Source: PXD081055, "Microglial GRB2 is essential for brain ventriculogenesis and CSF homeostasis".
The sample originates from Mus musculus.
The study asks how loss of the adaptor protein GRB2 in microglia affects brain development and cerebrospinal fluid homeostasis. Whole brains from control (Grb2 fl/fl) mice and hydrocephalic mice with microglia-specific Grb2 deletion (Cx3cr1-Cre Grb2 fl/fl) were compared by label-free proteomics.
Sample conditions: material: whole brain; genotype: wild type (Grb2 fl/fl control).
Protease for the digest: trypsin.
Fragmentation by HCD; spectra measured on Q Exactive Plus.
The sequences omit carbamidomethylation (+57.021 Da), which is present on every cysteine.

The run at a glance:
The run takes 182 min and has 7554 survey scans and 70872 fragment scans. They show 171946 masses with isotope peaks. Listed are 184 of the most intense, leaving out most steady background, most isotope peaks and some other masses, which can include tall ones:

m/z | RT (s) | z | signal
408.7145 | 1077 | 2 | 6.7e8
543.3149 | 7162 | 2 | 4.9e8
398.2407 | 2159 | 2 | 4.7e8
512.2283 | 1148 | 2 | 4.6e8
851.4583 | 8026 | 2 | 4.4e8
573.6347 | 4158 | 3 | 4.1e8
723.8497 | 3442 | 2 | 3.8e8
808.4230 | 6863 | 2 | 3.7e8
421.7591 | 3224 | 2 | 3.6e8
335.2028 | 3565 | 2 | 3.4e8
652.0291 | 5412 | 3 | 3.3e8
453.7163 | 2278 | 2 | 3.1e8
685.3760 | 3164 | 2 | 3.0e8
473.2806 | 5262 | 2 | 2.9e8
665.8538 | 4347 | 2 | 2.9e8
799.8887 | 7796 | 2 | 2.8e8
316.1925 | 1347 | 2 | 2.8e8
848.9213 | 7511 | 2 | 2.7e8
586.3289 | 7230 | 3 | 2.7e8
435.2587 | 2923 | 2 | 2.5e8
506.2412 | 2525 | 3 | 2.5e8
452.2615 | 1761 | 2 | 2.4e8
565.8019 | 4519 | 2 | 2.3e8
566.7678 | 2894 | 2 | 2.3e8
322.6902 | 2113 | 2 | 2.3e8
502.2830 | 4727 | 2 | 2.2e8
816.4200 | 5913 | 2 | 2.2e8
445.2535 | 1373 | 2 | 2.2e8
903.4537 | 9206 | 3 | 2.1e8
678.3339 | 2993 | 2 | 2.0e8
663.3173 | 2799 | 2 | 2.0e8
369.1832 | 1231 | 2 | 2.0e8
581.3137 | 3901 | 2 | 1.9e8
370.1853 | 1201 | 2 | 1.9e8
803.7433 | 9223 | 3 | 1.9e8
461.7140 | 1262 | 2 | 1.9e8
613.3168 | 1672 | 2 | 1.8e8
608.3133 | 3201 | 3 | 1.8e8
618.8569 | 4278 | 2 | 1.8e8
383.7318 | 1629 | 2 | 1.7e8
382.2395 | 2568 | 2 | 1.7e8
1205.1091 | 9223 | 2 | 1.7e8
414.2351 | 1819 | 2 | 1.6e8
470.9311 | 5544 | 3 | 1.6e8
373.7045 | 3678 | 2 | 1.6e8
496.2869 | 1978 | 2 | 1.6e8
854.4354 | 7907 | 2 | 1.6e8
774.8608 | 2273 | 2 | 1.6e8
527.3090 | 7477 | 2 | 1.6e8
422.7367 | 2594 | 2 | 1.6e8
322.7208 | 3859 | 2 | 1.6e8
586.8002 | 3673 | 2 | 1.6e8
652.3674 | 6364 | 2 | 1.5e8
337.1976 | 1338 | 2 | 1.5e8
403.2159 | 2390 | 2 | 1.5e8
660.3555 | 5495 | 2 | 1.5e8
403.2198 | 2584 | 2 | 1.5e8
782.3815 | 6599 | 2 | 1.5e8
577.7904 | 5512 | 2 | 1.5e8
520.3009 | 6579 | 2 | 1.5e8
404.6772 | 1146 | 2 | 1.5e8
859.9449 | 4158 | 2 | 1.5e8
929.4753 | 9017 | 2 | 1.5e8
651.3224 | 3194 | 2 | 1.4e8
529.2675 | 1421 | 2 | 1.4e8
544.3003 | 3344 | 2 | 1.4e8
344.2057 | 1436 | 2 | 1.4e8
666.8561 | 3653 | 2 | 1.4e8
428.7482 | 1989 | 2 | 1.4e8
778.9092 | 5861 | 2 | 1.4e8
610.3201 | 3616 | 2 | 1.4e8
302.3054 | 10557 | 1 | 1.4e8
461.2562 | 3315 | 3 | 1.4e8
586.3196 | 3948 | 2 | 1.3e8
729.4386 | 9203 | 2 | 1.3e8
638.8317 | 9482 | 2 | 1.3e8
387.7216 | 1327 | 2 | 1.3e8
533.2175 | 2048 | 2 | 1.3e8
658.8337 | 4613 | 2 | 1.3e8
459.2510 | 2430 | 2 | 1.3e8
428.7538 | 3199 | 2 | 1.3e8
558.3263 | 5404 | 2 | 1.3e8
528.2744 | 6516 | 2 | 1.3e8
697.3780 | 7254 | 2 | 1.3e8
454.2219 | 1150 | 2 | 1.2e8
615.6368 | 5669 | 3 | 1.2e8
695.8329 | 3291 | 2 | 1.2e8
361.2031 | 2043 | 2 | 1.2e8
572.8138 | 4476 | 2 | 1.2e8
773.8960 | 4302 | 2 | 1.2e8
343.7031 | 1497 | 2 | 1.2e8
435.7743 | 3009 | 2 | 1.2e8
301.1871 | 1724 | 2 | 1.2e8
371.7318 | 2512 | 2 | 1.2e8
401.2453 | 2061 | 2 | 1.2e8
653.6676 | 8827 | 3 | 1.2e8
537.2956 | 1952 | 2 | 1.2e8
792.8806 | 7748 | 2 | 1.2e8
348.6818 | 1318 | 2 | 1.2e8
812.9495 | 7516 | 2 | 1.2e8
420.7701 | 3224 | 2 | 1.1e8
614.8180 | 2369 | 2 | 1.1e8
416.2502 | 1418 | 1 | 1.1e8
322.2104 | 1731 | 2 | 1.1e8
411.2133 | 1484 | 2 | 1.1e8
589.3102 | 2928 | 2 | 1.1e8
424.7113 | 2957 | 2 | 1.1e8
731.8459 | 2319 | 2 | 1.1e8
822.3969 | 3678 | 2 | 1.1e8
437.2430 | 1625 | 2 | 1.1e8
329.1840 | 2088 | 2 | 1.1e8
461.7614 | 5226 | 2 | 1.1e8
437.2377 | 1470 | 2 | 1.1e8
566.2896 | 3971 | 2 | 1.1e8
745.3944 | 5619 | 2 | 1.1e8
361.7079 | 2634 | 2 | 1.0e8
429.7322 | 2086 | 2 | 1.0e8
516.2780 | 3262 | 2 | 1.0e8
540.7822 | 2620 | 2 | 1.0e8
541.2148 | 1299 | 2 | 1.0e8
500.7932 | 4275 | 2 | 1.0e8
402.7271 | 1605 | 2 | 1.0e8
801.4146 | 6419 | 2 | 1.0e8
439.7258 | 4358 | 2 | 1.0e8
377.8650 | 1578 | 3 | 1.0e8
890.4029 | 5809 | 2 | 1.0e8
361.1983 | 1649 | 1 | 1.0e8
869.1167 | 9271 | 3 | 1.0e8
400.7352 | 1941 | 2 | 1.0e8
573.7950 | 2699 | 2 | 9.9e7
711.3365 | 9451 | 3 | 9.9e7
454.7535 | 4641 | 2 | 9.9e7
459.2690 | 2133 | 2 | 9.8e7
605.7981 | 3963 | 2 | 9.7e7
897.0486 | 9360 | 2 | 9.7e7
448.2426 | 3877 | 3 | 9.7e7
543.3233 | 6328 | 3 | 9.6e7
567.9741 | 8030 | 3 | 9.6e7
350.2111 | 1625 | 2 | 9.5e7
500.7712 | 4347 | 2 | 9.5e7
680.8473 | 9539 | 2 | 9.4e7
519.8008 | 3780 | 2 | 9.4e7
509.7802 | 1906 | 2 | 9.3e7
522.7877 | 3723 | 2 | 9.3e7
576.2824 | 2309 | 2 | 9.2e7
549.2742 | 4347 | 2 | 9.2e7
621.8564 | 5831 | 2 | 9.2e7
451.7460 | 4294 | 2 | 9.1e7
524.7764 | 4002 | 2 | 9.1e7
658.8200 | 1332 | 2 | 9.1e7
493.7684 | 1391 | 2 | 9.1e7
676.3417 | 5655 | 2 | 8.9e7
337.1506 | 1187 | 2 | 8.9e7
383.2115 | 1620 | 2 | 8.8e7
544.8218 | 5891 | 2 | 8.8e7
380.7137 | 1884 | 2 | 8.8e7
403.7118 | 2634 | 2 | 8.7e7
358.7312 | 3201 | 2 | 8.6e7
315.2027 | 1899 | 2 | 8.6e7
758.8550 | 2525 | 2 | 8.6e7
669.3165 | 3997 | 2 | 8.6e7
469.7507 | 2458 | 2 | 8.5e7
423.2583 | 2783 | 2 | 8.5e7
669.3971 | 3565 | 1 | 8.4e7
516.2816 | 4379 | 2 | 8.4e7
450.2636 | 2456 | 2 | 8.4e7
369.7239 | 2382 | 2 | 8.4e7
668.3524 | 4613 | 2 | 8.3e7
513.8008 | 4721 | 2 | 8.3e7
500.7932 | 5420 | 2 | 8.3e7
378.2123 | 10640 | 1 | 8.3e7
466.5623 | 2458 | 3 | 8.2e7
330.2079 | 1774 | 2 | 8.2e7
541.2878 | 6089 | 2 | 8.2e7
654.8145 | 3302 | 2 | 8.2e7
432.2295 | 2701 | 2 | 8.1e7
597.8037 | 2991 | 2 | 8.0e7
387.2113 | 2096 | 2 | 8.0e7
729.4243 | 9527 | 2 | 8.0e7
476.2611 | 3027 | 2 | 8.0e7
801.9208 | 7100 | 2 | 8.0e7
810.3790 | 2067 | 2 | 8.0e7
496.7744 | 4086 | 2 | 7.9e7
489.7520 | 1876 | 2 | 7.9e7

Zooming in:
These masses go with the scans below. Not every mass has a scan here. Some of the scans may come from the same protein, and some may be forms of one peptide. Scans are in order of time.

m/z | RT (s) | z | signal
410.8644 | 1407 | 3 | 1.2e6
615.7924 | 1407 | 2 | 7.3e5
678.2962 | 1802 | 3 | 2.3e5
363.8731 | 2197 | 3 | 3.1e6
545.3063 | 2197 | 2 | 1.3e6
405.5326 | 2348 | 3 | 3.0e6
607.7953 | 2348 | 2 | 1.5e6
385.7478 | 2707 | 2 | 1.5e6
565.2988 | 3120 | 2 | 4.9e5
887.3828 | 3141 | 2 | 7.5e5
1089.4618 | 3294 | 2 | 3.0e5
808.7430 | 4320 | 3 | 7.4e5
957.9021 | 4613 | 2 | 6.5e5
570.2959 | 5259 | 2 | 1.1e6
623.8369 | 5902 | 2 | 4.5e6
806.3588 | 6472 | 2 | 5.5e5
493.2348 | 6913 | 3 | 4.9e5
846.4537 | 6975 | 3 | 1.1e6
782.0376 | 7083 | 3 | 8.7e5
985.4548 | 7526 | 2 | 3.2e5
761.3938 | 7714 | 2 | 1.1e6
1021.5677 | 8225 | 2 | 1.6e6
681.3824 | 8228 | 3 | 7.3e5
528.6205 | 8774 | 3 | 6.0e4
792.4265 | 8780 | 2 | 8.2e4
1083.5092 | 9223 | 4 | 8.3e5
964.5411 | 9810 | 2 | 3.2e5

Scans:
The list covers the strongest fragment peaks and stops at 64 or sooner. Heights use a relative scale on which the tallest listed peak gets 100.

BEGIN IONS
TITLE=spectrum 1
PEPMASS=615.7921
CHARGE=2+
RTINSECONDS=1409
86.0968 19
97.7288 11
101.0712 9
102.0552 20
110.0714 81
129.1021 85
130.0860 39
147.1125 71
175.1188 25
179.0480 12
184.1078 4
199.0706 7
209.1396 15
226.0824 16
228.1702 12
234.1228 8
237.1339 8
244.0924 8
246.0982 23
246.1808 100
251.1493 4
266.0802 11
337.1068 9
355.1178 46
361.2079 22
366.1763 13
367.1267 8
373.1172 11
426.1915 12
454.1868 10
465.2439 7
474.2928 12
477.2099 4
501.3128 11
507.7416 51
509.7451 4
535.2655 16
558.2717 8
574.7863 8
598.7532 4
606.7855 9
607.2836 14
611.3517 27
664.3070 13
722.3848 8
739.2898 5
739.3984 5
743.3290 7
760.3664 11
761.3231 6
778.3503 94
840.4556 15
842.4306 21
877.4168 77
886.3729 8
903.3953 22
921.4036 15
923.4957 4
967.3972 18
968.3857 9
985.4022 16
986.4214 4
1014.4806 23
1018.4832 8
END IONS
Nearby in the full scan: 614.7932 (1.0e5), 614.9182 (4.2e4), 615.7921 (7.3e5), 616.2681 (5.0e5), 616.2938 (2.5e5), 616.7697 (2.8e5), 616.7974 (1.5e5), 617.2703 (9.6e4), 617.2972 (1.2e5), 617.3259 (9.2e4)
Ion assignments: immonium L/I = 86.0968; immonium Q = 101.0712; a1 = 102.0552; immonium H = 110.0714; y1-H2O = 129.1021; y1-NH3 = 130.0860; y1 = 147.1125; b2-H2O = 226.0824; y2-H2O = 228.1702; b2 = 244.0924; y2 = 246.1808; int HL = 251.1493; y3 = 361.2079; int HLD = 366.1763; b3-H2O = 373.1172; int HLDV = 465.2439; y4 = 474.2928; prec-H2O^2 = 606.7855; prec-NH3^2 = 607.2836; y5 = 611.3517; y6-NH3 = 722.3848; y7 = 840.4556; b8-CH4SO = 921.4036; y8-CH4SO = 923.4957; b8-H2O = 967.3972; b8 = 985.4022
Suggested sequence: ENM(ox)TQHLDVK
Certainty: 99%
From: Calcium-transporting ATPase (Atp2b4, F7AAP4)

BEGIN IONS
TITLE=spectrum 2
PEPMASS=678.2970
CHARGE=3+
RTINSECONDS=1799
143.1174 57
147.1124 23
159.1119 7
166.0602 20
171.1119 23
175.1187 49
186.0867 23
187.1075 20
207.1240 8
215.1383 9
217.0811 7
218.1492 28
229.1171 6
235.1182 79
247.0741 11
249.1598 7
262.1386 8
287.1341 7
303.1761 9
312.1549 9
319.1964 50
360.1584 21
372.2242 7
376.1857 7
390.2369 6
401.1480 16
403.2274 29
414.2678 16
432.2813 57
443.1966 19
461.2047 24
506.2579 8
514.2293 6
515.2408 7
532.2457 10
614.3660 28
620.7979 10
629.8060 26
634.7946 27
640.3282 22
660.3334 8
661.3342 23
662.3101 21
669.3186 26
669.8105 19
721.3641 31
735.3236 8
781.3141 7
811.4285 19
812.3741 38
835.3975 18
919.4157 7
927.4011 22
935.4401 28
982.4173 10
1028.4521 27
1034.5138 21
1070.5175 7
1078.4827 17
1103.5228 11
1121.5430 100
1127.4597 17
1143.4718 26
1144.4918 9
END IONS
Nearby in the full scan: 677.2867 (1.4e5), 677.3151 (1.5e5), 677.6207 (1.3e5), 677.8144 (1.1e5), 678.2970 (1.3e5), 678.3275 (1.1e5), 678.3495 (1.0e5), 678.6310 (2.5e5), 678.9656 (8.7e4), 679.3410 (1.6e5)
Ion assignments: a2 = 143.1174; y1 = 147.1124; b2 = 171.1119; y3-NH3^2 = 187.1075; y2 = 262.1386; int TNA = 287.1341; y5-NH3^2 = 312.1549; y3-H2O = 372.2242; y3 = 390.2369; y5 = 640.3282; y7 = 812.3741; y8 = 927.4011; y9 = 1028.4521; y10 = 1143.4718
Suggested sequence: GLGQM(ox)TTNADTDGDSYKDK
Certainty: 99%
From: Beta-adducin (Add2, Q9QYB8)

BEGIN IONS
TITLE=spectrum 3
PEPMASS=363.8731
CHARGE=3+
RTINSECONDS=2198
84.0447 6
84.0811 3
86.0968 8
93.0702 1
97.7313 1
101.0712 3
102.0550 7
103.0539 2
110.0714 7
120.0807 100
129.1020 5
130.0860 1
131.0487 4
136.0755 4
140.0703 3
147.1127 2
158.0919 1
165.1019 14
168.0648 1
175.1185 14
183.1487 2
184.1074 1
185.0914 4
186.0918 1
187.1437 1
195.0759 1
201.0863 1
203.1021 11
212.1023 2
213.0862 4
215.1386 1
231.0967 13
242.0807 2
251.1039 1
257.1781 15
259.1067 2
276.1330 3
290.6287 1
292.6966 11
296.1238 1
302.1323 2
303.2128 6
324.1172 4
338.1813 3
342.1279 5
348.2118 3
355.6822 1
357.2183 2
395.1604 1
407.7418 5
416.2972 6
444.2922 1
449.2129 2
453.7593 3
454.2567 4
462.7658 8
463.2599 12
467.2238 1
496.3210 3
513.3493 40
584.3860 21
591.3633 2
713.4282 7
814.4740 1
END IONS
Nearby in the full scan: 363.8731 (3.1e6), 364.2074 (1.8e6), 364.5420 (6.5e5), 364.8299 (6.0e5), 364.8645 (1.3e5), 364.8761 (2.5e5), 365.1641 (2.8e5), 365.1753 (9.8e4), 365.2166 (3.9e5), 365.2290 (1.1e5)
Ion assignments: immonium E-H2O = 84.0447; immonium K-NH3 = 84.0811; immonium L/I = 86.0968; immonium Q = 101.0712; immonium E = 102.0550; immonium F = 120.0807; y1-NH3 = 158.0919; y1 = 175.1185; int EA = 201.0863; int TE-CO = 203.1021; int TE-H2O = 213.0862; int TE = 231.0967; y4^2 = 257.1781; b2-NH3 = 259.1067; b2 = 276.1330; y5^2 = 292.6966; int TEA = 302.1323; y2 = 303.2128; y6-H2O^2 = 348.2118; y6^2 = 357.2183; y7^2 = 407.7418; y3 = 416.2972; y8-H2O^2 = 462.7658; y8-NH3^2 = 463.2599; y4-NH3 = 496.3210; y4 = 513.3493; y5 = 584.3860; y6 = 713.4282; y7 = 814.4740
Suggested sequence: FQTEAPLKR
Certainty: 99%
From: Calcium-transporting ATPase (Atp2b4, F7AAP4)

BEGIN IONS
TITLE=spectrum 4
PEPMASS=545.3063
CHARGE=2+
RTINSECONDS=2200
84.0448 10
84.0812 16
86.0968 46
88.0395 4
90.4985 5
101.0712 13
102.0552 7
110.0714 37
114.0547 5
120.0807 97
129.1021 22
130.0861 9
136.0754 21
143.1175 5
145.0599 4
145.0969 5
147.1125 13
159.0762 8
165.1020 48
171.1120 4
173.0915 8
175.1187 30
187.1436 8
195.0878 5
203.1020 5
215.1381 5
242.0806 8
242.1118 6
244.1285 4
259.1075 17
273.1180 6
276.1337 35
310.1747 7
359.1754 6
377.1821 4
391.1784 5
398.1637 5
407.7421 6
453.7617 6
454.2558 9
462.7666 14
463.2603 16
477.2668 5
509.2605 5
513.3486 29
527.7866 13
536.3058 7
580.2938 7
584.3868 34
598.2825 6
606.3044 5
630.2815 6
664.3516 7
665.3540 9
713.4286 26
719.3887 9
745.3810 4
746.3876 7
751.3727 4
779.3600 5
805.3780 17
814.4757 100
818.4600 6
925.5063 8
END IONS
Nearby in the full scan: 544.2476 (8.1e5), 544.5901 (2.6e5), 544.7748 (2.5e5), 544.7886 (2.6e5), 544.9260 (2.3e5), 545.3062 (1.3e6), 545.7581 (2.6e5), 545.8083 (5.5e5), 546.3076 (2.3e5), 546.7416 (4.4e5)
Same neutral mass as scan 3, in a different charge state and at about the same time. Recurring here: that scan's b2, y1, y4, y5, y6, y7 and y7^2.
Ion assignments: immonium E-H2O = 84.0448; immonium K-NH3 = 84.0812; immonium L/I = 86.0968; immonium Q = 101.0712; immonium E = 102.0552; immonium F = 120.0807; y1 = 175.1187; b2-NH3 = 259.1075; b2 = 276.1337; b3 = 377.1821; y7^2 = 407.7421; y8-H2O^2 = 462.7666; y8-NH3^2 = 463.2603; y4 = 513.3486; y5 = 584.3868; y6 = 713.4286; y7 = 814.4757; y8-NH3 = 925.5063
Suggested sequence: FQTEAPLKR
Certainty: 99%
From: Calcium-transporting ATPase (Atp2b4, F7AAP4)

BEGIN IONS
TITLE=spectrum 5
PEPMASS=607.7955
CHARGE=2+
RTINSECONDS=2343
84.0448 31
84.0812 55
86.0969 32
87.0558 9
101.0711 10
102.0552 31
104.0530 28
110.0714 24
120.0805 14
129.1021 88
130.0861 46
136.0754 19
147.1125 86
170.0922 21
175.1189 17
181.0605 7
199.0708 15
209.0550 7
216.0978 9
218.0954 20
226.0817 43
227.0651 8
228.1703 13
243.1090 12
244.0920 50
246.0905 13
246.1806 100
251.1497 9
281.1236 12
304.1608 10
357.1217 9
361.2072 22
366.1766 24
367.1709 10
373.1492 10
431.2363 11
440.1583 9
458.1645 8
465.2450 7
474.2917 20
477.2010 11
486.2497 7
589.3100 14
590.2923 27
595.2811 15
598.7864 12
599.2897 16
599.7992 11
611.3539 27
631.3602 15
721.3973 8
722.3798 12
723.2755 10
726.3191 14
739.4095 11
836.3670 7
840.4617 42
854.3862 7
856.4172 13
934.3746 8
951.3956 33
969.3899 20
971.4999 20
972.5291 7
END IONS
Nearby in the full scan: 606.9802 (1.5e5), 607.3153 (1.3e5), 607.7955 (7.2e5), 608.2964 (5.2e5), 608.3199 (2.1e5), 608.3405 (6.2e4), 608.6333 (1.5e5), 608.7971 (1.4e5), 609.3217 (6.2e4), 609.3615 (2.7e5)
Against scan 1, this peptide measures about 15.99 Da lighter. Shared peaks include scan 1's b2, y1, y2, y3, y4, y5 and y7.
Ion assignments: immonium E-H2O = 84.0448; immonium K-NH3 = 84.0812; immonium L/I = 86.0969; immonium N = 87.0558; immonium Q = 101.0711; a1 = 102.0552; immonium M = 104.0530; immonium H = 110.0714; y1-H2O = 129.1021; y1-NH3 = 130.0861; y1 = 147.1125; a2 = 216.0978; int NM-CO = 218.0954; b2-H2O = 226.0817; b2-NH3 = 227.0651; y2-H2O = 228.1703; b2 = 244.0920; int NM = 246.0905; y2 = 246.1806; int HL = 251.1497; b3-H2O = 357.1217; y3 = 361.2072; int HLD = 366.1766; int TQH = 367.1709; b4-H2O = 458.1645; int HLDV = 465.2450; y4 = 474.2917; y8^2 = 486.2497; prec-H2O^2 = 598.7864; prec-NH3^2 = 599.2897; y5 = 611.3539; y6-H2O = 721.3973; y6-NH3 = 722.3798; y6 = 739.4095; b7-H2O = 836.3670; y7 = 840.4617; b7 = 854.3862; b8-H2O = 951.3956; y8 = 971.4999
Suggested sequence: ENMTQHLDVK
Certainty: 99%
From: Calcium-transporting ATPase (Atp2b4, F7AAP4)

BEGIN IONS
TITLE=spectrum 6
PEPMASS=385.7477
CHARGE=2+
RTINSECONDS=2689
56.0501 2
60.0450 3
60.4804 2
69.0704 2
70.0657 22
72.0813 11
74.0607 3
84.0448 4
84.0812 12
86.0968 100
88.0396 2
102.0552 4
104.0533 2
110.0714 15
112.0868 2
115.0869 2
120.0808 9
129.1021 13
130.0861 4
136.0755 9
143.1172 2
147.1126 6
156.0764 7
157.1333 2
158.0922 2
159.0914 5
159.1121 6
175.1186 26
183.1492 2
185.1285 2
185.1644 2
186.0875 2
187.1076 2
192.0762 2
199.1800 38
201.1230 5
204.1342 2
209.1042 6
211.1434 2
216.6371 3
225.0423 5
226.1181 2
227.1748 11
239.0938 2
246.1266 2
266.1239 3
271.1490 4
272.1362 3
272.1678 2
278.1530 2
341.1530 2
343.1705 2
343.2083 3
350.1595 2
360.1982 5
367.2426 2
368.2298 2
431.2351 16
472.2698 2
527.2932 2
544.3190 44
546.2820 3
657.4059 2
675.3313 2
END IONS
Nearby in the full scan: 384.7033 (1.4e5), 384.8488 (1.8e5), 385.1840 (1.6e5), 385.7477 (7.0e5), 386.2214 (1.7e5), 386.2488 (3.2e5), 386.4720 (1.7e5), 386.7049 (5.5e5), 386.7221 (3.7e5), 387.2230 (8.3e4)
Ion assignments: immonium L/I = 86.0968; immonium R-NH3 = 112.0868; int LA-CO = 157.1333; y1-NH3 = 158.0922; y1 = 175.1186; int LA = 185.1285; int AN = 186.0875; a2 = 199.1800; b2 = 227.1748; y2-H2O = 271.1490; y2-NH3 = 272.1362; y3-NH3 = 343.1705; y3 = 360.1982; y4 = 431.2351; y5-NH3 = 527.2932; y5 = 544.3190; y6 = 657.4059
Suggested sequence: LILAANR
Certainty: 98%
From: Transport and Golgi organization 2 homolog (Tango2, P54797)

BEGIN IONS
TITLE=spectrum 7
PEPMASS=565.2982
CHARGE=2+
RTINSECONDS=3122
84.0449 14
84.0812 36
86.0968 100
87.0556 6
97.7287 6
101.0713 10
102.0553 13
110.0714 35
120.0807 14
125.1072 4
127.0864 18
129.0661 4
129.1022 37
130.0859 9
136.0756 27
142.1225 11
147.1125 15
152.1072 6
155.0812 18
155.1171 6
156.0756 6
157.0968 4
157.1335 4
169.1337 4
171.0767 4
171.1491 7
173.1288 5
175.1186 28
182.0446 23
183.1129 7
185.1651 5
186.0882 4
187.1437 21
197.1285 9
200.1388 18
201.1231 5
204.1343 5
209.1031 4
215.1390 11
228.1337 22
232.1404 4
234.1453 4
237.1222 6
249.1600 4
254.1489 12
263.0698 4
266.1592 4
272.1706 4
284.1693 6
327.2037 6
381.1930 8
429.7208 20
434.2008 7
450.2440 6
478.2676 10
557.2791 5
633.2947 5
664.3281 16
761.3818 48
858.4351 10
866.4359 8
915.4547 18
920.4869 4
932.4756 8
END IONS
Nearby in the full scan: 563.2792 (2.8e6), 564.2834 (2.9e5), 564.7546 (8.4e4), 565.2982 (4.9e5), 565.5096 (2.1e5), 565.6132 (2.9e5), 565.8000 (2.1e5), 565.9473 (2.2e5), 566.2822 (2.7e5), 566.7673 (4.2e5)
Ion assignments: immonium E-H2O = 84.0449; immonium K-NH3 = 84.0812; immonium L/I = 86.0968; immonium E = 102.0553; immonium F = 120.0807; y1-H2O = 129.1022; y1-NH3 = 130.0859; y1 = 147.1125; a2 = 187.1437; b2-H2O = 197.1285; y2 = 204.1343; b2 = 215.1390; b3-H2O = 254.1489; y7^2 = 381.1930; y8^2 = 429.7208; y6 = 664.3281; y7 = 761.3818; y8 = 858.4351; y9 = 915.4547
Suggested sequence: LTGPPPSFEGK
Certainty: 99%
From: Uracil nucleotide/cysteinyl leukotriene receptor (Gpr17, Q6NS65)

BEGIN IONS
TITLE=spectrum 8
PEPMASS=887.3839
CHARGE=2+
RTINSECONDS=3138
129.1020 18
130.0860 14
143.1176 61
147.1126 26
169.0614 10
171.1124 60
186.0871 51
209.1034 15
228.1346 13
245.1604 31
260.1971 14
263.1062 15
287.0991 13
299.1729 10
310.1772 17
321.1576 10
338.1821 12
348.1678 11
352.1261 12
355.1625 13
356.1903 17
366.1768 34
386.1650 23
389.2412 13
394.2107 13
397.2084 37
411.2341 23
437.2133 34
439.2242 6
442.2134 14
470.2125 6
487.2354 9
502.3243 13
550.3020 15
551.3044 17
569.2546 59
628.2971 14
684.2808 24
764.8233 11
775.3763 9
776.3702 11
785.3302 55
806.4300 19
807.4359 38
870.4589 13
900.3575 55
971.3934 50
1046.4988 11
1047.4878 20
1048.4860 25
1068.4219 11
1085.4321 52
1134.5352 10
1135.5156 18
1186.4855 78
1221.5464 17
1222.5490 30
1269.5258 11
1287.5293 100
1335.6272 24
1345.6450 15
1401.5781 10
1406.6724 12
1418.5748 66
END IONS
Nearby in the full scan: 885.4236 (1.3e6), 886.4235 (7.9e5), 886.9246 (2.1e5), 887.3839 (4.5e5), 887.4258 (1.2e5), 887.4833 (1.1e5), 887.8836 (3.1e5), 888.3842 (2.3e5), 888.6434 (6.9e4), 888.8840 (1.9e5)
Ion assignments: y1-H2O = 129.1020; y1-NH3 = 130.0860; a2 = 143.1176; y1 = 147.1126; b2 = 171.1124; int GQ = 186.0871; b3 = 228.1346; int LGQ = 299.1729; y2 = 310.1772; b4-H2O = 338.1821; b4 = 356.1903; y3 = 397.2084; b5-NH3 = 470.2125; b5 = 487.2354; y5 = 569.2546; y6 = 684.2808; y14-H2O^2 = 764.8233; y7 = 785.3302; y8 = 900.3575; y9 = 971.3934; y10-NH3 = 1068.4219; y10 = 1085.4321; y11 = 1186.4855; y12-H2O = 1269.5258; y12 = 1287.5293; y13 = 1418.5748
Suggested sequence: GLGQMTTNADTDGDSYK
Certainty: 99%
From: Beta-adducin (Add2, Q9QYB8)

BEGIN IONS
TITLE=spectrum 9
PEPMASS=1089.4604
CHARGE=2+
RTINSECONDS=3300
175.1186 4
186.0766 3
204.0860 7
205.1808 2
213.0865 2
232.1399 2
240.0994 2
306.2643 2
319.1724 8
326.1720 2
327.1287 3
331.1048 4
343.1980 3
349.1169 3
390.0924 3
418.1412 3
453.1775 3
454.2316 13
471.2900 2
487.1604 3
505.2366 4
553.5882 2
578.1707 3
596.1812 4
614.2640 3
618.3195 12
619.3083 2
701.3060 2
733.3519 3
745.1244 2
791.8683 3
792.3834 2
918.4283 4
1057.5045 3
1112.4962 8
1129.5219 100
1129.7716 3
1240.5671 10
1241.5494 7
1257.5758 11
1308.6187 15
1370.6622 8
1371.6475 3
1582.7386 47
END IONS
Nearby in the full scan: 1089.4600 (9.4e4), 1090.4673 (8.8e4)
Ion assignments: y1 = 175.1186; int PD = 213.0865; y2 = 232.1399; y3 = 319.1724; int PDL = 326.1720; b3-H2O = 331.1048; b3 = 349.1169; b4-H2O = 418.1412; int PDLQ = 454.2316; y5 = 505.2366; b5-H2O = 578.1707; b5 = 596.1812; y6 = 618.3195; y7 = 733.3519; y15^2 = 791.8683; y9 = 918.4283; y11-NH3 = 1112.4962; y11 = 1129.5219; y12-NH3 = 1240.5671; y12 = 1257.5758; y13 = 1370.6622; y15 = 1582.7386
Suggested sequence: STCSCPDLQPNGQDLGESGR
Certainty: 99%
From: Nardilysin (Nrdc, Q8BHG1)

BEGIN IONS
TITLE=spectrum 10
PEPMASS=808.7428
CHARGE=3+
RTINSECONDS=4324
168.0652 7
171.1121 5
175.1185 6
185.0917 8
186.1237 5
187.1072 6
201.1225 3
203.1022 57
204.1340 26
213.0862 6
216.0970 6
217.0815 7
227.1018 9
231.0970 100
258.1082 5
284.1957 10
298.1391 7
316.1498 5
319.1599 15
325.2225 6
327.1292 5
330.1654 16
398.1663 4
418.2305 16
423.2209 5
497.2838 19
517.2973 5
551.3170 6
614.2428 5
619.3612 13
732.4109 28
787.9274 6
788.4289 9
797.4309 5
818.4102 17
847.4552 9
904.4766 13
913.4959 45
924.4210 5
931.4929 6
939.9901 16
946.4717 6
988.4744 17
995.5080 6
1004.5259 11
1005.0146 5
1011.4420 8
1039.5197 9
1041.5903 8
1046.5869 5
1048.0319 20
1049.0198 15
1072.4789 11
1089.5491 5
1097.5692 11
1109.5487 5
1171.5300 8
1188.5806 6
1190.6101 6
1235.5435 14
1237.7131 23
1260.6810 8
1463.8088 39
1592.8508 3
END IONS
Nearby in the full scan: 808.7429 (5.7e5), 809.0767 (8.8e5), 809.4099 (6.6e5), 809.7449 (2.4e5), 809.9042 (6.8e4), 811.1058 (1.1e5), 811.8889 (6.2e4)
Ion assignments: int GL = 171.1121; y2-H2O = 186.1237; y2-NH3 = 187.1072; a2 = 203.1022; y2 = 204.1340; b2-H2O = 213.0862; int NT = 216.0970; int SE = 217.0815; int EP = 227.1018; b2 = 231.0970; int EVS-H2O = 298.1391; int EVS = 316.1498; y3 = 319.1599; int PVK = 325.2225; b3 = 330.1654; y4 = 418.2305; int PEPV = 423.2209; y5 = 517.2973; int PEPVK = 551.3170; y12^2 = 619.3612; y14^2 = 732.4109; y15-H2O^2 = 787.9274; y15-H2O^2+i = 788.4289; y16^2 = 847.4552; y17^2 = 904.4766; y9 = 913.4959; y18^2 = 939.9901; y19-H2O^2 = 995.5080; y19^2 = 1004.5259; y20-NH3^2 = 1039.5197; y10 = 1041.5903; y20^2 = 1048.0319; y21^2 = 1097.5692; y12 = 1237.7131; y14 = 1463.8088; y15 = 1592.8508
Suggested sequence: TEVSEANTEPEPVKPEGLVVN(deam)GK
Certainty: 99%
From: Beta-adducin (Add2, Q9QYB8)

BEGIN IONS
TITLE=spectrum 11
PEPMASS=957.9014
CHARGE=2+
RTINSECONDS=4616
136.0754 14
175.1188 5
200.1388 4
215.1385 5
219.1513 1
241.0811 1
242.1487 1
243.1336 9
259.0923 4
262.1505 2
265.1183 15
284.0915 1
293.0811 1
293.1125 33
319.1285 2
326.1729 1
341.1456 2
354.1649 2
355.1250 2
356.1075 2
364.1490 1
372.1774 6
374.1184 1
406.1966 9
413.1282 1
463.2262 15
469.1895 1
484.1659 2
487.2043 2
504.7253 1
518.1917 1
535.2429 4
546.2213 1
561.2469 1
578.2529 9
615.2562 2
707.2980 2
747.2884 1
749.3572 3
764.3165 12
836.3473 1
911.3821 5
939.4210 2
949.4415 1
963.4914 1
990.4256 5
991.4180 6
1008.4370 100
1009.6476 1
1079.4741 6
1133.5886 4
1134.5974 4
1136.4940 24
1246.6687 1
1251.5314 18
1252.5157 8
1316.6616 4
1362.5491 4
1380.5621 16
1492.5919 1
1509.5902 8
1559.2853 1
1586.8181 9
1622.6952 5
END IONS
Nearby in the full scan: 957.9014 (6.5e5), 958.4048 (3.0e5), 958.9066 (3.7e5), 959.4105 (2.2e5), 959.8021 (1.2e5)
Ion assignments: immonium Y = 136.0754; y1 = 175.1188; int EL-CO = 215.1385; int EE-H2O = 241.0811; int EL = 243.1336; int EE = 259.0923; y2 = 262.1505; a2 = 265.1183; b2 = 293.1125; int DGAP = 341.1456; int ELE-H2O = 354.1649; int EED-H2O = 356.1075; int ELE = 372.1774; int EED = 374.1184; b3 = 406.1966; y4 = 463.2262; int LEED = 487.2043; y9^2 = 504.7253; b4 = 535.2429; int PFGED = 546.2213; y5 = 578.2529; y6 = 707.2980; y7-NH3 = 747.2884; y7 = 764.3165; y8 = 911.3821; y9-H2O = 990.4256; y9-NH3 = 991.4180; y9 = 1008.4370; y10 = 1079.4741; y11 = 1136.4940; y12 = 1251.5314; y13-H2O = 1362.5491; y13 = 1380.5621; y14-NH3 = 1492.5919; y15 = 1622.6952
Suggested sequence: YELEEDGAPFGEDSNSR
Certainty: 99%
From: Nardilysin (Nrdc, Q8BHG1)

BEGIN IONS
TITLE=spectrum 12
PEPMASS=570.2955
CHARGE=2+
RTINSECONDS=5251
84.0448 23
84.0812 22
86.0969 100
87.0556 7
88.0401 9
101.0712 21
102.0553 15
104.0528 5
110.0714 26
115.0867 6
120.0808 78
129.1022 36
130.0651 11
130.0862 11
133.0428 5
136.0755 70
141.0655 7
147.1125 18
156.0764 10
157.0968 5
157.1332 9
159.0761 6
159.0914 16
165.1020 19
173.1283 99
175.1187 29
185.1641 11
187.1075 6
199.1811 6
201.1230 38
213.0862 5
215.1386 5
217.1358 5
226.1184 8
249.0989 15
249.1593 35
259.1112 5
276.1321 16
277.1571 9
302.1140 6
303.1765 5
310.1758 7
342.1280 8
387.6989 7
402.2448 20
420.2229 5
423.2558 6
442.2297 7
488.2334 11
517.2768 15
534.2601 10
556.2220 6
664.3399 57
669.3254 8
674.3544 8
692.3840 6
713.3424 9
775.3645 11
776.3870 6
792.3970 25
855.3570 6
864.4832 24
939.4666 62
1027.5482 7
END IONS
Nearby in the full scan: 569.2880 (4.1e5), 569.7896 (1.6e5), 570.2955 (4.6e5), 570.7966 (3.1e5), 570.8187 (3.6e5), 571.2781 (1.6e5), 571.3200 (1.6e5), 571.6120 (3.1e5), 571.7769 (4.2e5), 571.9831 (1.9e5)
Ion assignments: immonium Q-NH3 = 84.0448; immonium D = 88.0401; immonium Q = 101.0712; immonium F = 120.0808; a2 = 173.1283; y1 = 175.1187; b2 = 201.1230; y2 = 303.1765; y6-H2O^2 = 387.6989; y3 = 402.2448; y4 = 517.2768; y5 = 664.3399; y6-NH3 = 775.3645; y6 = 792.3970; y7 = 939.4666
Suggested sequence: TVFQFDVQR
Certainty: 99%
From: Nardilysin (Nrdc, Q8BHG1)

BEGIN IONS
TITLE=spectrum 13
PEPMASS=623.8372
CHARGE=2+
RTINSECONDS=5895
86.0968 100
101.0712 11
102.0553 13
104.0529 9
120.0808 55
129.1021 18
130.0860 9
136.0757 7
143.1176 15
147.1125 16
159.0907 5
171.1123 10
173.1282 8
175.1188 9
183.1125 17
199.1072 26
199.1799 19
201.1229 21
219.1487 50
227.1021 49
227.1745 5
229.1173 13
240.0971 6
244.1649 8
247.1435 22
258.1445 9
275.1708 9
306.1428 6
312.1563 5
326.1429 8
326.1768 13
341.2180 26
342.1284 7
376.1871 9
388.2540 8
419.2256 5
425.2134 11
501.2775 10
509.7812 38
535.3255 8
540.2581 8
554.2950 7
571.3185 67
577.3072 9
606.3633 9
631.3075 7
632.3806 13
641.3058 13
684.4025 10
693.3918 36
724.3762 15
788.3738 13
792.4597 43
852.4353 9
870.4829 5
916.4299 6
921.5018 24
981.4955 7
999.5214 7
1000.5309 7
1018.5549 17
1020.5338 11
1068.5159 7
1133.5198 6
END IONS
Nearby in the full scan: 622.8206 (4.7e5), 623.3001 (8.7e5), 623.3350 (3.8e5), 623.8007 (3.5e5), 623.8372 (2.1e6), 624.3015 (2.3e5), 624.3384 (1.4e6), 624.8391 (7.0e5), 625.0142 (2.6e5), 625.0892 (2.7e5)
Ion assignments: immonium L/I = 86.0968; immonium Q = 101.0712; immonium E = 102.0553; immonium F = 120.0808; y1-H2O = 129.1021; y1-NH3 = 130.0860; y1 = 147.1125; int PE-CO = 199.1072; a2 = 201.1229; int PE = 227.1021; b2 = 229.1173; y2-NH3 = 258.1445; y2 = 275.1708; int SAF = 306.1428; int DPE = 342.1284; y3 = 388.2540; int SAFL = 419.2256; y9^2 = 509.7812; y4 = 535.3255; y5 = 606.3633; int PEVSAF = 631.3075; y6 = 693.3918; y7 = 792.4597; y8 = 921.5018; y9 = 1018.5549
Suggested sequence: IDPEVSAFLQK
Certainty: 99%
From: Phosphomannomutase 1 (Pmm1, O35621)

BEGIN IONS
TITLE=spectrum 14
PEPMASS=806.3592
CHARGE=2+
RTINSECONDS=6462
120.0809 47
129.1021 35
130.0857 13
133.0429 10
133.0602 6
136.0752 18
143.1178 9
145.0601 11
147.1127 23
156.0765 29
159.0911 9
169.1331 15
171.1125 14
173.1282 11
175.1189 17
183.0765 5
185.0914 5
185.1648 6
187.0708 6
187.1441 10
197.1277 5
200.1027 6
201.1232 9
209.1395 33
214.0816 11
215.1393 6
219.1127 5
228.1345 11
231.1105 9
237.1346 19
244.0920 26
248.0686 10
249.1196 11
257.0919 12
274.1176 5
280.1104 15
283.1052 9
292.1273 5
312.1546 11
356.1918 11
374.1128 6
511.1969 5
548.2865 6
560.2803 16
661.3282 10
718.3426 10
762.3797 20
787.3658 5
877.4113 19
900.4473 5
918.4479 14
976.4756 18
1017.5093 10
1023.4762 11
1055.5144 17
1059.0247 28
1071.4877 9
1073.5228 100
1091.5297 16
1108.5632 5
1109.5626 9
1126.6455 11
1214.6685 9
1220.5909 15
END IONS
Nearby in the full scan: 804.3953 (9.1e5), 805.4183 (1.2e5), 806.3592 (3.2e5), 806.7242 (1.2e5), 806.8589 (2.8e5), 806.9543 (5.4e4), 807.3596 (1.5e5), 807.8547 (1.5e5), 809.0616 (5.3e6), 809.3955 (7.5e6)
Ion assignments: immonium F = 120.0809; immonium C(cam) = 133.0429; b2 = 145.0601; y1 = 156.0765; b3-H2O = 214.0816; int GFS-H2O = 274.1176; int GFS = 292.1273; int PVD = 312.1546; y3 = 356.1918; b4-H2O = 374.1128; y5 = 560.2803; y6 = 661.3282; y7 = 762.3797; y9 = 976.4756; y10-H2O = 1055.5144; y10 = 1073.5228; y11 = 1220.5909
Suggested sequence: GSSCFPVDTTGFSLH
Certainty: 99%
From: Beta-adducin (Add2, Q9QYB8)

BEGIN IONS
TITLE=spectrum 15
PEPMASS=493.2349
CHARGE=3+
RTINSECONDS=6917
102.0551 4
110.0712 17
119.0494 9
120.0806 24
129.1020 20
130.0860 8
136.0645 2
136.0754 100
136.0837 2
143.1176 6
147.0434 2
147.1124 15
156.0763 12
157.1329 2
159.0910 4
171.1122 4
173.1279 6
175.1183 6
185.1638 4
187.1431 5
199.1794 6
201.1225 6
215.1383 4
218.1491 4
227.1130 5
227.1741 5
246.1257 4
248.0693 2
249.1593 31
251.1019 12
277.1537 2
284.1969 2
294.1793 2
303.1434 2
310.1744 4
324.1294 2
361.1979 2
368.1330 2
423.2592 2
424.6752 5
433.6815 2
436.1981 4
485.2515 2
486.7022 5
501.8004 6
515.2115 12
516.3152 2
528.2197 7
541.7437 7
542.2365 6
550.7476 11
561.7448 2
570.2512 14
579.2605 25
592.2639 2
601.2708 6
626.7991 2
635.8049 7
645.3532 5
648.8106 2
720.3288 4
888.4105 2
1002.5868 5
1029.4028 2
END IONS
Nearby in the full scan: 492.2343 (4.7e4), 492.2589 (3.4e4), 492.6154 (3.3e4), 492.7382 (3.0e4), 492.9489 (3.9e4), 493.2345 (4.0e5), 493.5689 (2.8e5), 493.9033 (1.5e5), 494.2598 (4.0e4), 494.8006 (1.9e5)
Ion assignments: y1-H2O = 129.1020; y1-NH3 = 130.0860; immonium Y = 136.0754; y1 = 147.1124; int IT-CO = 187.1431; int IT = 215.1383; a2 = 249.1593; b2 = 277.1537; y2 = 310.1744; y3 = 423.2592; y7-NH3^2 = 436.1981; y9-H2O^2 = 541.7437; y9-NH3^2 = 542.2365; y9^2 = 550.7476; y10-H2O^2 = 592.2639; y10^2 = 601.2708; y11-H2O^2 = 648.8106; y7 = 888.4105
Suggested sequence: YITPDQLADLYK + a calcium ion in place of two protons (+37.947 Da) (site open)
Certainty: 90%
From: Alpha-enolase (Eno1, P17182)

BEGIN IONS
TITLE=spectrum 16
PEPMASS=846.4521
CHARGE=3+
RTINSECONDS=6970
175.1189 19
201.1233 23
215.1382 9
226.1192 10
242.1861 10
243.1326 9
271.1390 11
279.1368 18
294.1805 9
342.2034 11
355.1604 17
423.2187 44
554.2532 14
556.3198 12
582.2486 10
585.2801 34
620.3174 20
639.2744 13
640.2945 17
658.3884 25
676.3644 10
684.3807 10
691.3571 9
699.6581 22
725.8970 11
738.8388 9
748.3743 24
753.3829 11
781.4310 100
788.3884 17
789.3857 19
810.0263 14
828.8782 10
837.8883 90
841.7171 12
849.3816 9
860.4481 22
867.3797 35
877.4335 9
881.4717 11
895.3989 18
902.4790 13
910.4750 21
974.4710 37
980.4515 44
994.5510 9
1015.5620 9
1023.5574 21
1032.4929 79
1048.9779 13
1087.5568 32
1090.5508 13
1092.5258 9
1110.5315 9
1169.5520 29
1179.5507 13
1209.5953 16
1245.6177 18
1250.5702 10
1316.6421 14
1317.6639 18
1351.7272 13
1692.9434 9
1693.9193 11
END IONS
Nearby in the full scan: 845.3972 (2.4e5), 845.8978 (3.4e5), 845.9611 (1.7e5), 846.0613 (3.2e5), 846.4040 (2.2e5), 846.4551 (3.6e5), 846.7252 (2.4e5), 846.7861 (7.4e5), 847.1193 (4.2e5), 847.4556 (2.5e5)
Ion assignments: y1 = 175.1189; int PGA = 226.1192; b2 = 242.1861; int VGN = 271.1390; int VLE = 342.2034; int PEQ = 355.1604; y9^2 = 423.2187; y6-CH4SO = 556.3198; y6 = 620.3174; int PEQLGD = 640.2945; b13^2 = 676.3644; y8-CH4SO = 684.3807; y7 = 691.3571; b14^2 = 725.8970; y8 = 748.3743; y9-CH4SO = 781.4310; b8 = 881.4717; y10-CH4SO = 910.4750; y10 = 974.4710; b9 = 994.5510; y11-CH4SO = 1023.5574; y11 = 1087.5568; b13 = 1351.7272
Suggested sequence: LKPEQLGDISVGNVLEPGAGAVM(ox)AR
Certainty: 99%
From: 3-ketoacyl-CoA thiolase A, peroxisomal (Acaa1a, Q921H8)

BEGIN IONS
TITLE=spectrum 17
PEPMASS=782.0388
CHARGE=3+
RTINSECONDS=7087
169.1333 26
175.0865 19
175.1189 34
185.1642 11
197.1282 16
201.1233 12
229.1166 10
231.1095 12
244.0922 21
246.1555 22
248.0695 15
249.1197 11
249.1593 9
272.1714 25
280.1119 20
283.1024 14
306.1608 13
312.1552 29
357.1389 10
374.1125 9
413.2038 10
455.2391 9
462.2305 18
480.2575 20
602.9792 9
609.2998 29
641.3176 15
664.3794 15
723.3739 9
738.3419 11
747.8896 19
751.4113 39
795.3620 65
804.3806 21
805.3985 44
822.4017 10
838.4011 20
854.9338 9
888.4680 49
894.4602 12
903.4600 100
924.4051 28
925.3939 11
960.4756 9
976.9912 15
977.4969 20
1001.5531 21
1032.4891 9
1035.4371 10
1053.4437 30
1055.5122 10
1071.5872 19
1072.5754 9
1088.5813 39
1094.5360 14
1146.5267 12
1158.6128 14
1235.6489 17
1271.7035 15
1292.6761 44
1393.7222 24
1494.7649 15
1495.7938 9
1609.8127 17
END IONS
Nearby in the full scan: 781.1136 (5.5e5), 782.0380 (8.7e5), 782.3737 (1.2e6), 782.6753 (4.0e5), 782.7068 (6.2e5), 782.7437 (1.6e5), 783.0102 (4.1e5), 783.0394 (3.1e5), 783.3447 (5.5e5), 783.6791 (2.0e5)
Against scan 14, this peptide measures about 732.39 Da heavier. Moved by the same mass: that scan's y1 to 888.4680 (y8 here), y3 to 1088.5813 (y10 here), y5 to 1292.6761 (y12 here), y6 to 1393.7222 (y13 here), y7 to 1494.7649 (y14 here).
Ion assignments: int PV-CO = 169.1333; y1 = 175.1189; int PV = 197.1282; int SL = 201.1233; y2 = 246.1555; int SC = 248.0695; int PVD = 312.1552; b4-H2O = 374.1125; int PVDT = 413.2038; y4 = 480.2575; y6 = 664.3794; y14^2 = 747.8896; y7 = 751.4113; y15^2 = 805.3985; y16^2 = 854.9338; y8 = 888.4680; y17-H2O^2 = 894.4602; y17^2 = 903.4600; y18^2 = 976.9912; y18^2+i = 977.4969; y9 = 1001.5531; y10 = 1088.5813; y11 = 1235.6489; y12 = 1292.6761; y13 = 1393.7222; y14 = 1494.7649; y15 = 1609.8127
Suggested sequence: GSSCFPVDTTGFSLHSAIYAAR
Certainty: 99%
From: Beta-adducin (Add2, Q9QYB8)

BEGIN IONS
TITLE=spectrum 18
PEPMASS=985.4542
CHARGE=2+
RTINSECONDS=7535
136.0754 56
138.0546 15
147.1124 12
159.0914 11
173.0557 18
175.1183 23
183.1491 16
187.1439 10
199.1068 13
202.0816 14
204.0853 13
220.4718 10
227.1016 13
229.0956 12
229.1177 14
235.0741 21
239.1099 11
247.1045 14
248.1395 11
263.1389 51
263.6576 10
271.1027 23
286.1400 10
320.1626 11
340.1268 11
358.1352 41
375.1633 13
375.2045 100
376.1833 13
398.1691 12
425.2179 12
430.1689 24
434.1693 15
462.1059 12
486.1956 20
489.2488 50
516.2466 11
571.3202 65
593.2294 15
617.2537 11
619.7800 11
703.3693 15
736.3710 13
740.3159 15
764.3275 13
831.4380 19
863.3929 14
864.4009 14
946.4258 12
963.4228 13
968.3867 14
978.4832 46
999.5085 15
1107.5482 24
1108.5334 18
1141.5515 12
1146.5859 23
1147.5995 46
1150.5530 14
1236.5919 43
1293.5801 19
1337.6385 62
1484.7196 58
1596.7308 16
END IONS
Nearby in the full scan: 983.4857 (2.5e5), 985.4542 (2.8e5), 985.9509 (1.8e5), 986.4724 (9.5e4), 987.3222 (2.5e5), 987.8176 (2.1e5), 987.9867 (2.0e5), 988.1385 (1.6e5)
Ion assignments: y1 = 147.1124; b2 = 173.0557; a3 = 202.0816; b4-H2O = 340.1268; b4 = 358.1352; y3 = 375.2045; b5 = 486.1956; y4 = 489.2488; y7 = 831.4380; y9 = 1107.5482; y10 = 1236.5919; y11 = 1337.6385; y12 = 1484.7196
Suggested sequence: DGGQQFTEEFQTLNPMK
Certainty: 99%
From: Maleylacetoacetate isomerase (Gstz1, Q9WVL0)

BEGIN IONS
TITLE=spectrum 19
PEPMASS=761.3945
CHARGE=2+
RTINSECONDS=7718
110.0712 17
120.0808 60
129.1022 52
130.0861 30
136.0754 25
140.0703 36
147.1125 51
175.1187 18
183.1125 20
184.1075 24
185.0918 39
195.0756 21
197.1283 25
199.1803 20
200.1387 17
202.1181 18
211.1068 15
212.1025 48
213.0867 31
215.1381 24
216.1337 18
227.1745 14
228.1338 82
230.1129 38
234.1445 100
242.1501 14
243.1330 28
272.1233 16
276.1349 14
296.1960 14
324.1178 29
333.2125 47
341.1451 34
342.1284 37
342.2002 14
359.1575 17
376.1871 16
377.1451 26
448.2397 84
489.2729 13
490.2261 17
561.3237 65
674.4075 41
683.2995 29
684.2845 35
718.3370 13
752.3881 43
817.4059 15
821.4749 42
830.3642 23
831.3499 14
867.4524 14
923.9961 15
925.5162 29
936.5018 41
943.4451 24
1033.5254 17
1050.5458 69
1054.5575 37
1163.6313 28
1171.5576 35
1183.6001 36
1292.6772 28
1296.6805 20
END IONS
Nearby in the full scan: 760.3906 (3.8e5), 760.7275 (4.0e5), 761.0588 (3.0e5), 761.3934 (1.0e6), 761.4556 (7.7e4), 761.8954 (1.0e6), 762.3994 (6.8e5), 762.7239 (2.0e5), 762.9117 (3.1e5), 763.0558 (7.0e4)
Ion assignments: immonium F = 120.0808; y1-H2O = 129.1022; y1-NH3 = 130.0861; y1 = 147.1125; int LL-CO = 199.1803; int LN-CO = 200.1387; a2 = 202.1181; b2-H2O = 212.1025; b2-NH3 = 213.0867; int EL-CO = 215.1381; y2-H2O = 216.1337; int LL = 227.1745; int LN = 228.1338; b2 = 230.1129; y2 = 234.1445; int EL = 243.1330; y3 = 333.2125; b3-H2O = 341.1451; b3-NH3 = 342.1284; int LLD = 342.2002; b3 = 359.1575; int DFL = 376.1871; int NDF = 377.1451; y4 = 448.2397; int DFLL = 489.2729; int LNDF = 490.2261; y5 = 561.3237; y6 = 674.4075; b6-H2O = 683.2995; b6-NH3 = 684.2845; prec-H2O^2 = 752.3881; y7 = 821.4749; b7-H2O = 830.3642; b7-NH3 = 831.3499; y8 = 936.5018; b8-H2O = 943.4451; y9-NH3 = 1033.5254; y9 = 1050.5458; y10 = 1163.6313; b10-H2O = 1171.5576; y11 = 1292.6772
Suggested sequence: QTELNDFLLDVSK
Certainty: 99%
From: cAMP and cAMP-inhibited cGMP 3',5'-cyclic phosphodiesterase 10A (Pde10a, Q8CA95)

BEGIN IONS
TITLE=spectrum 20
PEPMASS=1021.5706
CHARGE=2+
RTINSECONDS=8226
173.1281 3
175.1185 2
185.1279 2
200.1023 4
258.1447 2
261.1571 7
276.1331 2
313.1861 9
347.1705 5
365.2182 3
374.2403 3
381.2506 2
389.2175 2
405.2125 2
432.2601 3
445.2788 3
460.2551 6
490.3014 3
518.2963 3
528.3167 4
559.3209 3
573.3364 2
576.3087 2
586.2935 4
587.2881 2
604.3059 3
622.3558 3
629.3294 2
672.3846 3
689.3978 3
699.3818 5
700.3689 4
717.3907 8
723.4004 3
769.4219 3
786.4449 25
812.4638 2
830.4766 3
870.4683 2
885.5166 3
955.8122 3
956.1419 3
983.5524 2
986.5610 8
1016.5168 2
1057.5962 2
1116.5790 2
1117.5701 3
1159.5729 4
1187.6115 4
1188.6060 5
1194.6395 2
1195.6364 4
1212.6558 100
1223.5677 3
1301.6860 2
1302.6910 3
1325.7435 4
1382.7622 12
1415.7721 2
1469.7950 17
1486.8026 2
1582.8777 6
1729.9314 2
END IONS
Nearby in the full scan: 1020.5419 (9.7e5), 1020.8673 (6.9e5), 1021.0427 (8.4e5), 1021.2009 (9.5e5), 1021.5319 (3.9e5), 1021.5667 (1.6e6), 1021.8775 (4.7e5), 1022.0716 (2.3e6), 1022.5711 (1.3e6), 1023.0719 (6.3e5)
Ion assignments: y1 = 175.1185; b2 = 185.1279; int AQ = 200.1023; int LSG = 258.1447; int FL = 261.1571; int QF = 276.1331; b3 = 313.1861; int AQF = 347.1705; int QFL = 389.2175; int FLSG = 405.2125; a4 = 432.2601; b4 = 460.2551; b5 = 573.3364; y5 = 576.3087; y6 = 689.3978; b7-H2O = 699.3818; b7-NH3 = 700.3689; b7 = 717.3907; y7-NH3 = 769.4219; y7 = 786.4449; b8-H2O = 812.4638; b8 = 830.4766; y8 = 885.5166; y9 = 986.5610; y11-H2O = 1194.6395; y11-NH3 = 1195.6364; y11 = 1212.6558; y12 = 1325.7435; y13 = 1382.7622; y14 = 1469.7950; y15 = 1582.8777; y16 = 1729.9314
Suggested sequence: IAQFLSGIPETVPLSTVNR
Certainty: 99%
From: 3-ketoacyl-CoA thiolase A, peroxisomal (Acaa1a, Q921H8) (or a close relative)

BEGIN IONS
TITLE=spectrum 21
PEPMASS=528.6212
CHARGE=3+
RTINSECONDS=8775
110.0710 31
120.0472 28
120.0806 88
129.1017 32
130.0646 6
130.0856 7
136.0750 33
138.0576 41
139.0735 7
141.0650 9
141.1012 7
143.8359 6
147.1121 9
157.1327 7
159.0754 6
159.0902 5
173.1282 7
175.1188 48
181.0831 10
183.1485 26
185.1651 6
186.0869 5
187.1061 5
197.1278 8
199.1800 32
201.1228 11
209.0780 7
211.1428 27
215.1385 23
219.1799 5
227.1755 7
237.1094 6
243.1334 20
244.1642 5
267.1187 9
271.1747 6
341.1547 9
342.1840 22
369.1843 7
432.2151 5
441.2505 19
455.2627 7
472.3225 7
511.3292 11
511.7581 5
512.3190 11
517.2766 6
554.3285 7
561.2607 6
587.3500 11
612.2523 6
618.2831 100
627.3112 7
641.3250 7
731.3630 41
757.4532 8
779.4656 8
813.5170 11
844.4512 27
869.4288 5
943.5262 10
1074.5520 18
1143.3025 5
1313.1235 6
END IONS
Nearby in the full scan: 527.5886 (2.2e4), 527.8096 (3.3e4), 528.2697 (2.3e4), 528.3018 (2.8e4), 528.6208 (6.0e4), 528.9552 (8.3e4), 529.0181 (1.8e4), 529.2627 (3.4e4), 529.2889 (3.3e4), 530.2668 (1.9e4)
Ion assignments: a2 = 159.0754; y1 = 175.1188; int PLM = 342.1840; y3 = 432.2151; int PLMV = 441.2505; y4 = 561.2607; y5 = 618.2831; b6 = 641.3250; y6 = 731.3630; y7 = 844.4512; y8 = 943.5262; y9 = 1074.5520
Suggested sequence: ADIPLMVIIGEQER
Certainty: 99%
From: Histidine--tRNA ligase, mitochondrial (Hars2, Q99KK9)

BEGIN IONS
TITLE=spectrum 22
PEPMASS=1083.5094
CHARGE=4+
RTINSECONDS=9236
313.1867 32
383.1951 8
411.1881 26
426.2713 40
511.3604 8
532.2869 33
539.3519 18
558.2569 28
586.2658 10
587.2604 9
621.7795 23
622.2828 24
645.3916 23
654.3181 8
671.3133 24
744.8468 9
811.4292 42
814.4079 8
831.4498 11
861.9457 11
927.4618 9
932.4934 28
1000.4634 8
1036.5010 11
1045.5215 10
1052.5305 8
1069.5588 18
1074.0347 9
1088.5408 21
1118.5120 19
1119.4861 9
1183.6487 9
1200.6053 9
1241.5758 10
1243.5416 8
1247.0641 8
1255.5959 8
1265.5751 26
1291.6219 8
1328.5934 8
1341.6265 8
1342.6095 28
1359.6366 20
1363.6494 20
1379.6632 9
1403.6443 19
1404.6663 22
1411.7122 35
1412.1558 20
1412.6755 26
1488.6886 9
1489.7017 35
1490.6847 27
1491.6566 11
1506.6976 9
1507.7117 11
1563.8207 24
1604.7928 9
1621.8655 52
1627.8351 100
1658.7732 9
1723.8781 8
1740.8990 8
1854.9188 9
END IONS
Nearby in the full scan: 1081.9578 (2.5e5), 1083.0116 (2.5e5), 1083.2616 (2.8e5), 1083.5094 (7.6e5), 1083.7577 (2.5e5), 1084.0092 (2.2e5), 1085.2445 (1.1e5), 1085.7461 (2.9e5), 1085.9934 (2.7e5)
Ion assignments: b3 = 313.1867; b4-NH3 = 411.1881; b5-NH3 = 558.2569; b11-H2O^2 = 586.2658; b12-H2O^2 = 621.7795; b12-NH3^2 = 622.2828; y6 = 645.3916; b13-H2O^2 = 671.3133; b14-H2O^2 = 744.8468; y15^2 = 811.4292; y8 = 831.4498; y16^2 = 861.9457; y17^2 = 927.4618; y9 = 932.4934; y19^2 = 1036.5010; y10-NH3 = 1052.5305; y10 = 1069.5588; b12-NH3 = 1243.5416; b13-H2O = 1341.6265; b13-NH3 = 1342.6095; b13 = 1359.6366; y13 = 1411.7122; b14-H2O = 1488.6886; b14-NH3 = 1489.7017; b14 = 1506.6976; b14+i = 1507.7117; y15 = 1621.8655
Suggested sequence: QIADFMASTSHAVFPASSM(ox)NFSMMTPINDLHTADSLNLAK isolated at M+3
Certainty: 80%
Alternatives: QIADFMASTSHAVFPASSMNFSM(ox)MTPINDLHTADSLNLAK isolated at M+3 [10%]
Same sequence; the site is what is uncertain.
From: Beta-adducin (Add2, Q9QYB8)

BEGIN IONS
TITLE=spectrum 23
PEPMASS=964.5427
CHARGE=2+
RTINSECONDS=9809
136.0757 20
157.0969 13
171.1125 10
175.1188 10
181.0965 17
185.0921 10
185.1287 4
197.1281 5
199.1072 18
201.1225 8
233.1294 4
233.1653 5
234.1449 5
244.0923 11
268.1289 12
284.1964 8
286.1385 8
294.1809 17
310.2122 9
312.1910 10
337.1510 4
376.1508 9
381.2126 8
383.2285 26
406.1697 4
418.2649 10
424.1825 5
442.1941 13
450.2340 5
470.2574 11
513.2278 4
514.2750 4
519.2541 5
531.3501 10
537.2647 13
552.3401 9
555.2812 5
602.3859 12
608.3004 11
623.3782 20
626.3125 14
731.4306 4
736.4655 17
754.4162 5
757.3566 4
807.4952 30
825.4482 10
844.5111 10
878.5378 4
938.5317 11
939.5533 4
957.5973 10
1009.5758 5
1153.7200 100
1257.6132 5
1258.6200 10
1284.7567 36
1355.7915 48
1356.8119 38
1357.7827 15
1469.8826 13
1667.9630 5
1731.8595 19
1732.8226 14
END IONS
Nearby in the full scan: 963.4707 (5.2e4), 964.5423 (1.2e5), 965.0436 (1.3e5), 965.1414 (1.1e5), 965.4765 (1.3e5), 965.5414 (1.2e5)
Ion assignments: y2 = 234.1449; b3-H2O = 244.0923; int SPT-H2O = 268.1289; int SPT = 286.1385; int PTI-H2O = 294.1809; int PVL = 310.2122; int PTI = 312.1910; int PTIA = 383.2285; y4 = 418.2649; b5-H2O = 442.1941; y5 = 531.3501; int PVLLE = 552.3401; b6-H2O = 555.2812; y6 = 602.3859; int PVLLEA = 623.3782; b7-H2O = 626.3125; y7 = 731.4306; b8-H2O = 757.3566; y8 = 844.5111; y9 = 957.5973; y11 = 1153.7200; y12 = 1284.7567; y13 = 1355.7915
Suggested sequence: SSSPTIAMPVLLEALALSK
Certainty: 99%
From: Anaphase-promoting complex subunit 5 (Anapc5, Q8BTZ4)

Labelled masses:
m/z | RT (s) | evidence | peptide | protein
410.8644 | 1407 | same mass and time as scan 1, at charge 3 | ENM(ox)TQHLDVK | Atp2b4
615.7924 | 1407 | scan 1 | ENM(ox)TQHLDVK | Atp2b4
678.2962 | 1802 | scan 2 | GLGQM(ox)TTNADTDGDSYKDK | Add2
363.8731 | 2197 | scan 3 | FQTEAPLKR | Atp2b4
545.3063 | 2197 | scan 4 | FQTEAPLKR | Atp2b4
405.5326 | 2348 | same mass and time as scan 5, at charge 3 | ENMTQHLDVK | Atp2b4
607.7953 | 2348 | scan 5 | ENMTQHLDVK | Atp2b4
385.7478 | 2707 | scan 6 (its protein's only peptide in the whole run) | LILAANR | Tango2 (rests on one peptide)
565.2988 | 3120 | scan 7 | LTGPPPSFEGK | Gpr17
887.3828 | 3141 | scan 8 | GLGQMTTNADTDGDSYK | Add2
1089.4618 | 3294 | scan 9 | STCSCPDLQPNGQDLGESGR | Nrdc
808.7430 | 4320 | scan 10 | TEVSEANTEPEPVKPEGLVVN(deam)GK | Add2
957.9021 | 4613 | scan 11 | YELEEDGAPFGEDSNSR | Nrdc
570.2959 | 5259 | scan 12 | TVFQFDVQR | Nrdc
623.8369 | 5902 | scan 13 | IDPEVSAFLQK | Pmm1
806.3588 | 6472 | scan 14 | GSSCFPVDTTGFSLH | Add2
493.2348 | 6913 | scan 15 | YITPDQLADLYK and a calcium ion in place of two protons (+37.947 Da), position not fixed by the fragments | Eno1
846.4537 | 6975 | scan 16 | LKPEQLGDISVGNVLEPGAGAVM(ox)AR | Acaa1a
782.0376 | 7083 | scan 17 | GSSCFPVDTTGFSLHSAIYAAR | Add2
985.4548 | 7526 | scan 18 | DGGQQFTEEFQTLNPMK | Gstz1
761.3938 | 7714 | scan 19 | QTELNDFLLDVSK | Pde10a
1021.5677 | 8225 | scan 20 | IAQFLSGIPETVPLSTVNR | Acaa1a (or a close relative)
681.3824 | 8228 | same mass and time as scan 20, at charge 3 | IAQFLSGIPETVPLSTVNR | Acaa1a (or a close relative)
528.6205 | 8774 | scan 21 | ADIPLMVIIGEQER | Hars2
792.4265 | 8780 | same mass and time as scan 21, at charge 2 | ADIPLMVIIGEQER | Hars2
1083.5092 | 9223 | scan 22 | QIADFMASTSHAVFPASSM(ox)NFSMMTPINDLHTADSLNLAK isolated at M+3 (site uncertain) | Add2
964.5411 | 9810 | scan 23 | SSSPTIAMPVLLEALALSK | Anapc5

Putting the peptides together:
- Scans 1, 3, 4 and 5: 2 peptides of Calcium-transporting ATPase (Atp2b4, F7AAP4). These scans cover residues 1111-1119 and 1122-1131 of its 1166 residues.
- Scans 2, 8, 10, 14, 17 and 22: 6 peptides of Beta-adducin (Add2, Q9QYB8). These scans cover residues 89-128, 198-219, 629-651 and 664-682 of its 725 residues.
- Scans 9, 11 and 12: 3 peptides of Nardilysin (Nrdc, Q8BHG1). These scans cover residues 57-76, 283-291 and 1104-1120 of its 1161 residues.
- Scans 16 and 20: 2 peptides of 3-ketoacyl-CoA thiolase A, peroxisomal (Acaa1a, Q921H8). These scans cover residues 78-121 of its 424 residues. 1 of the peptides could also come from a close relative.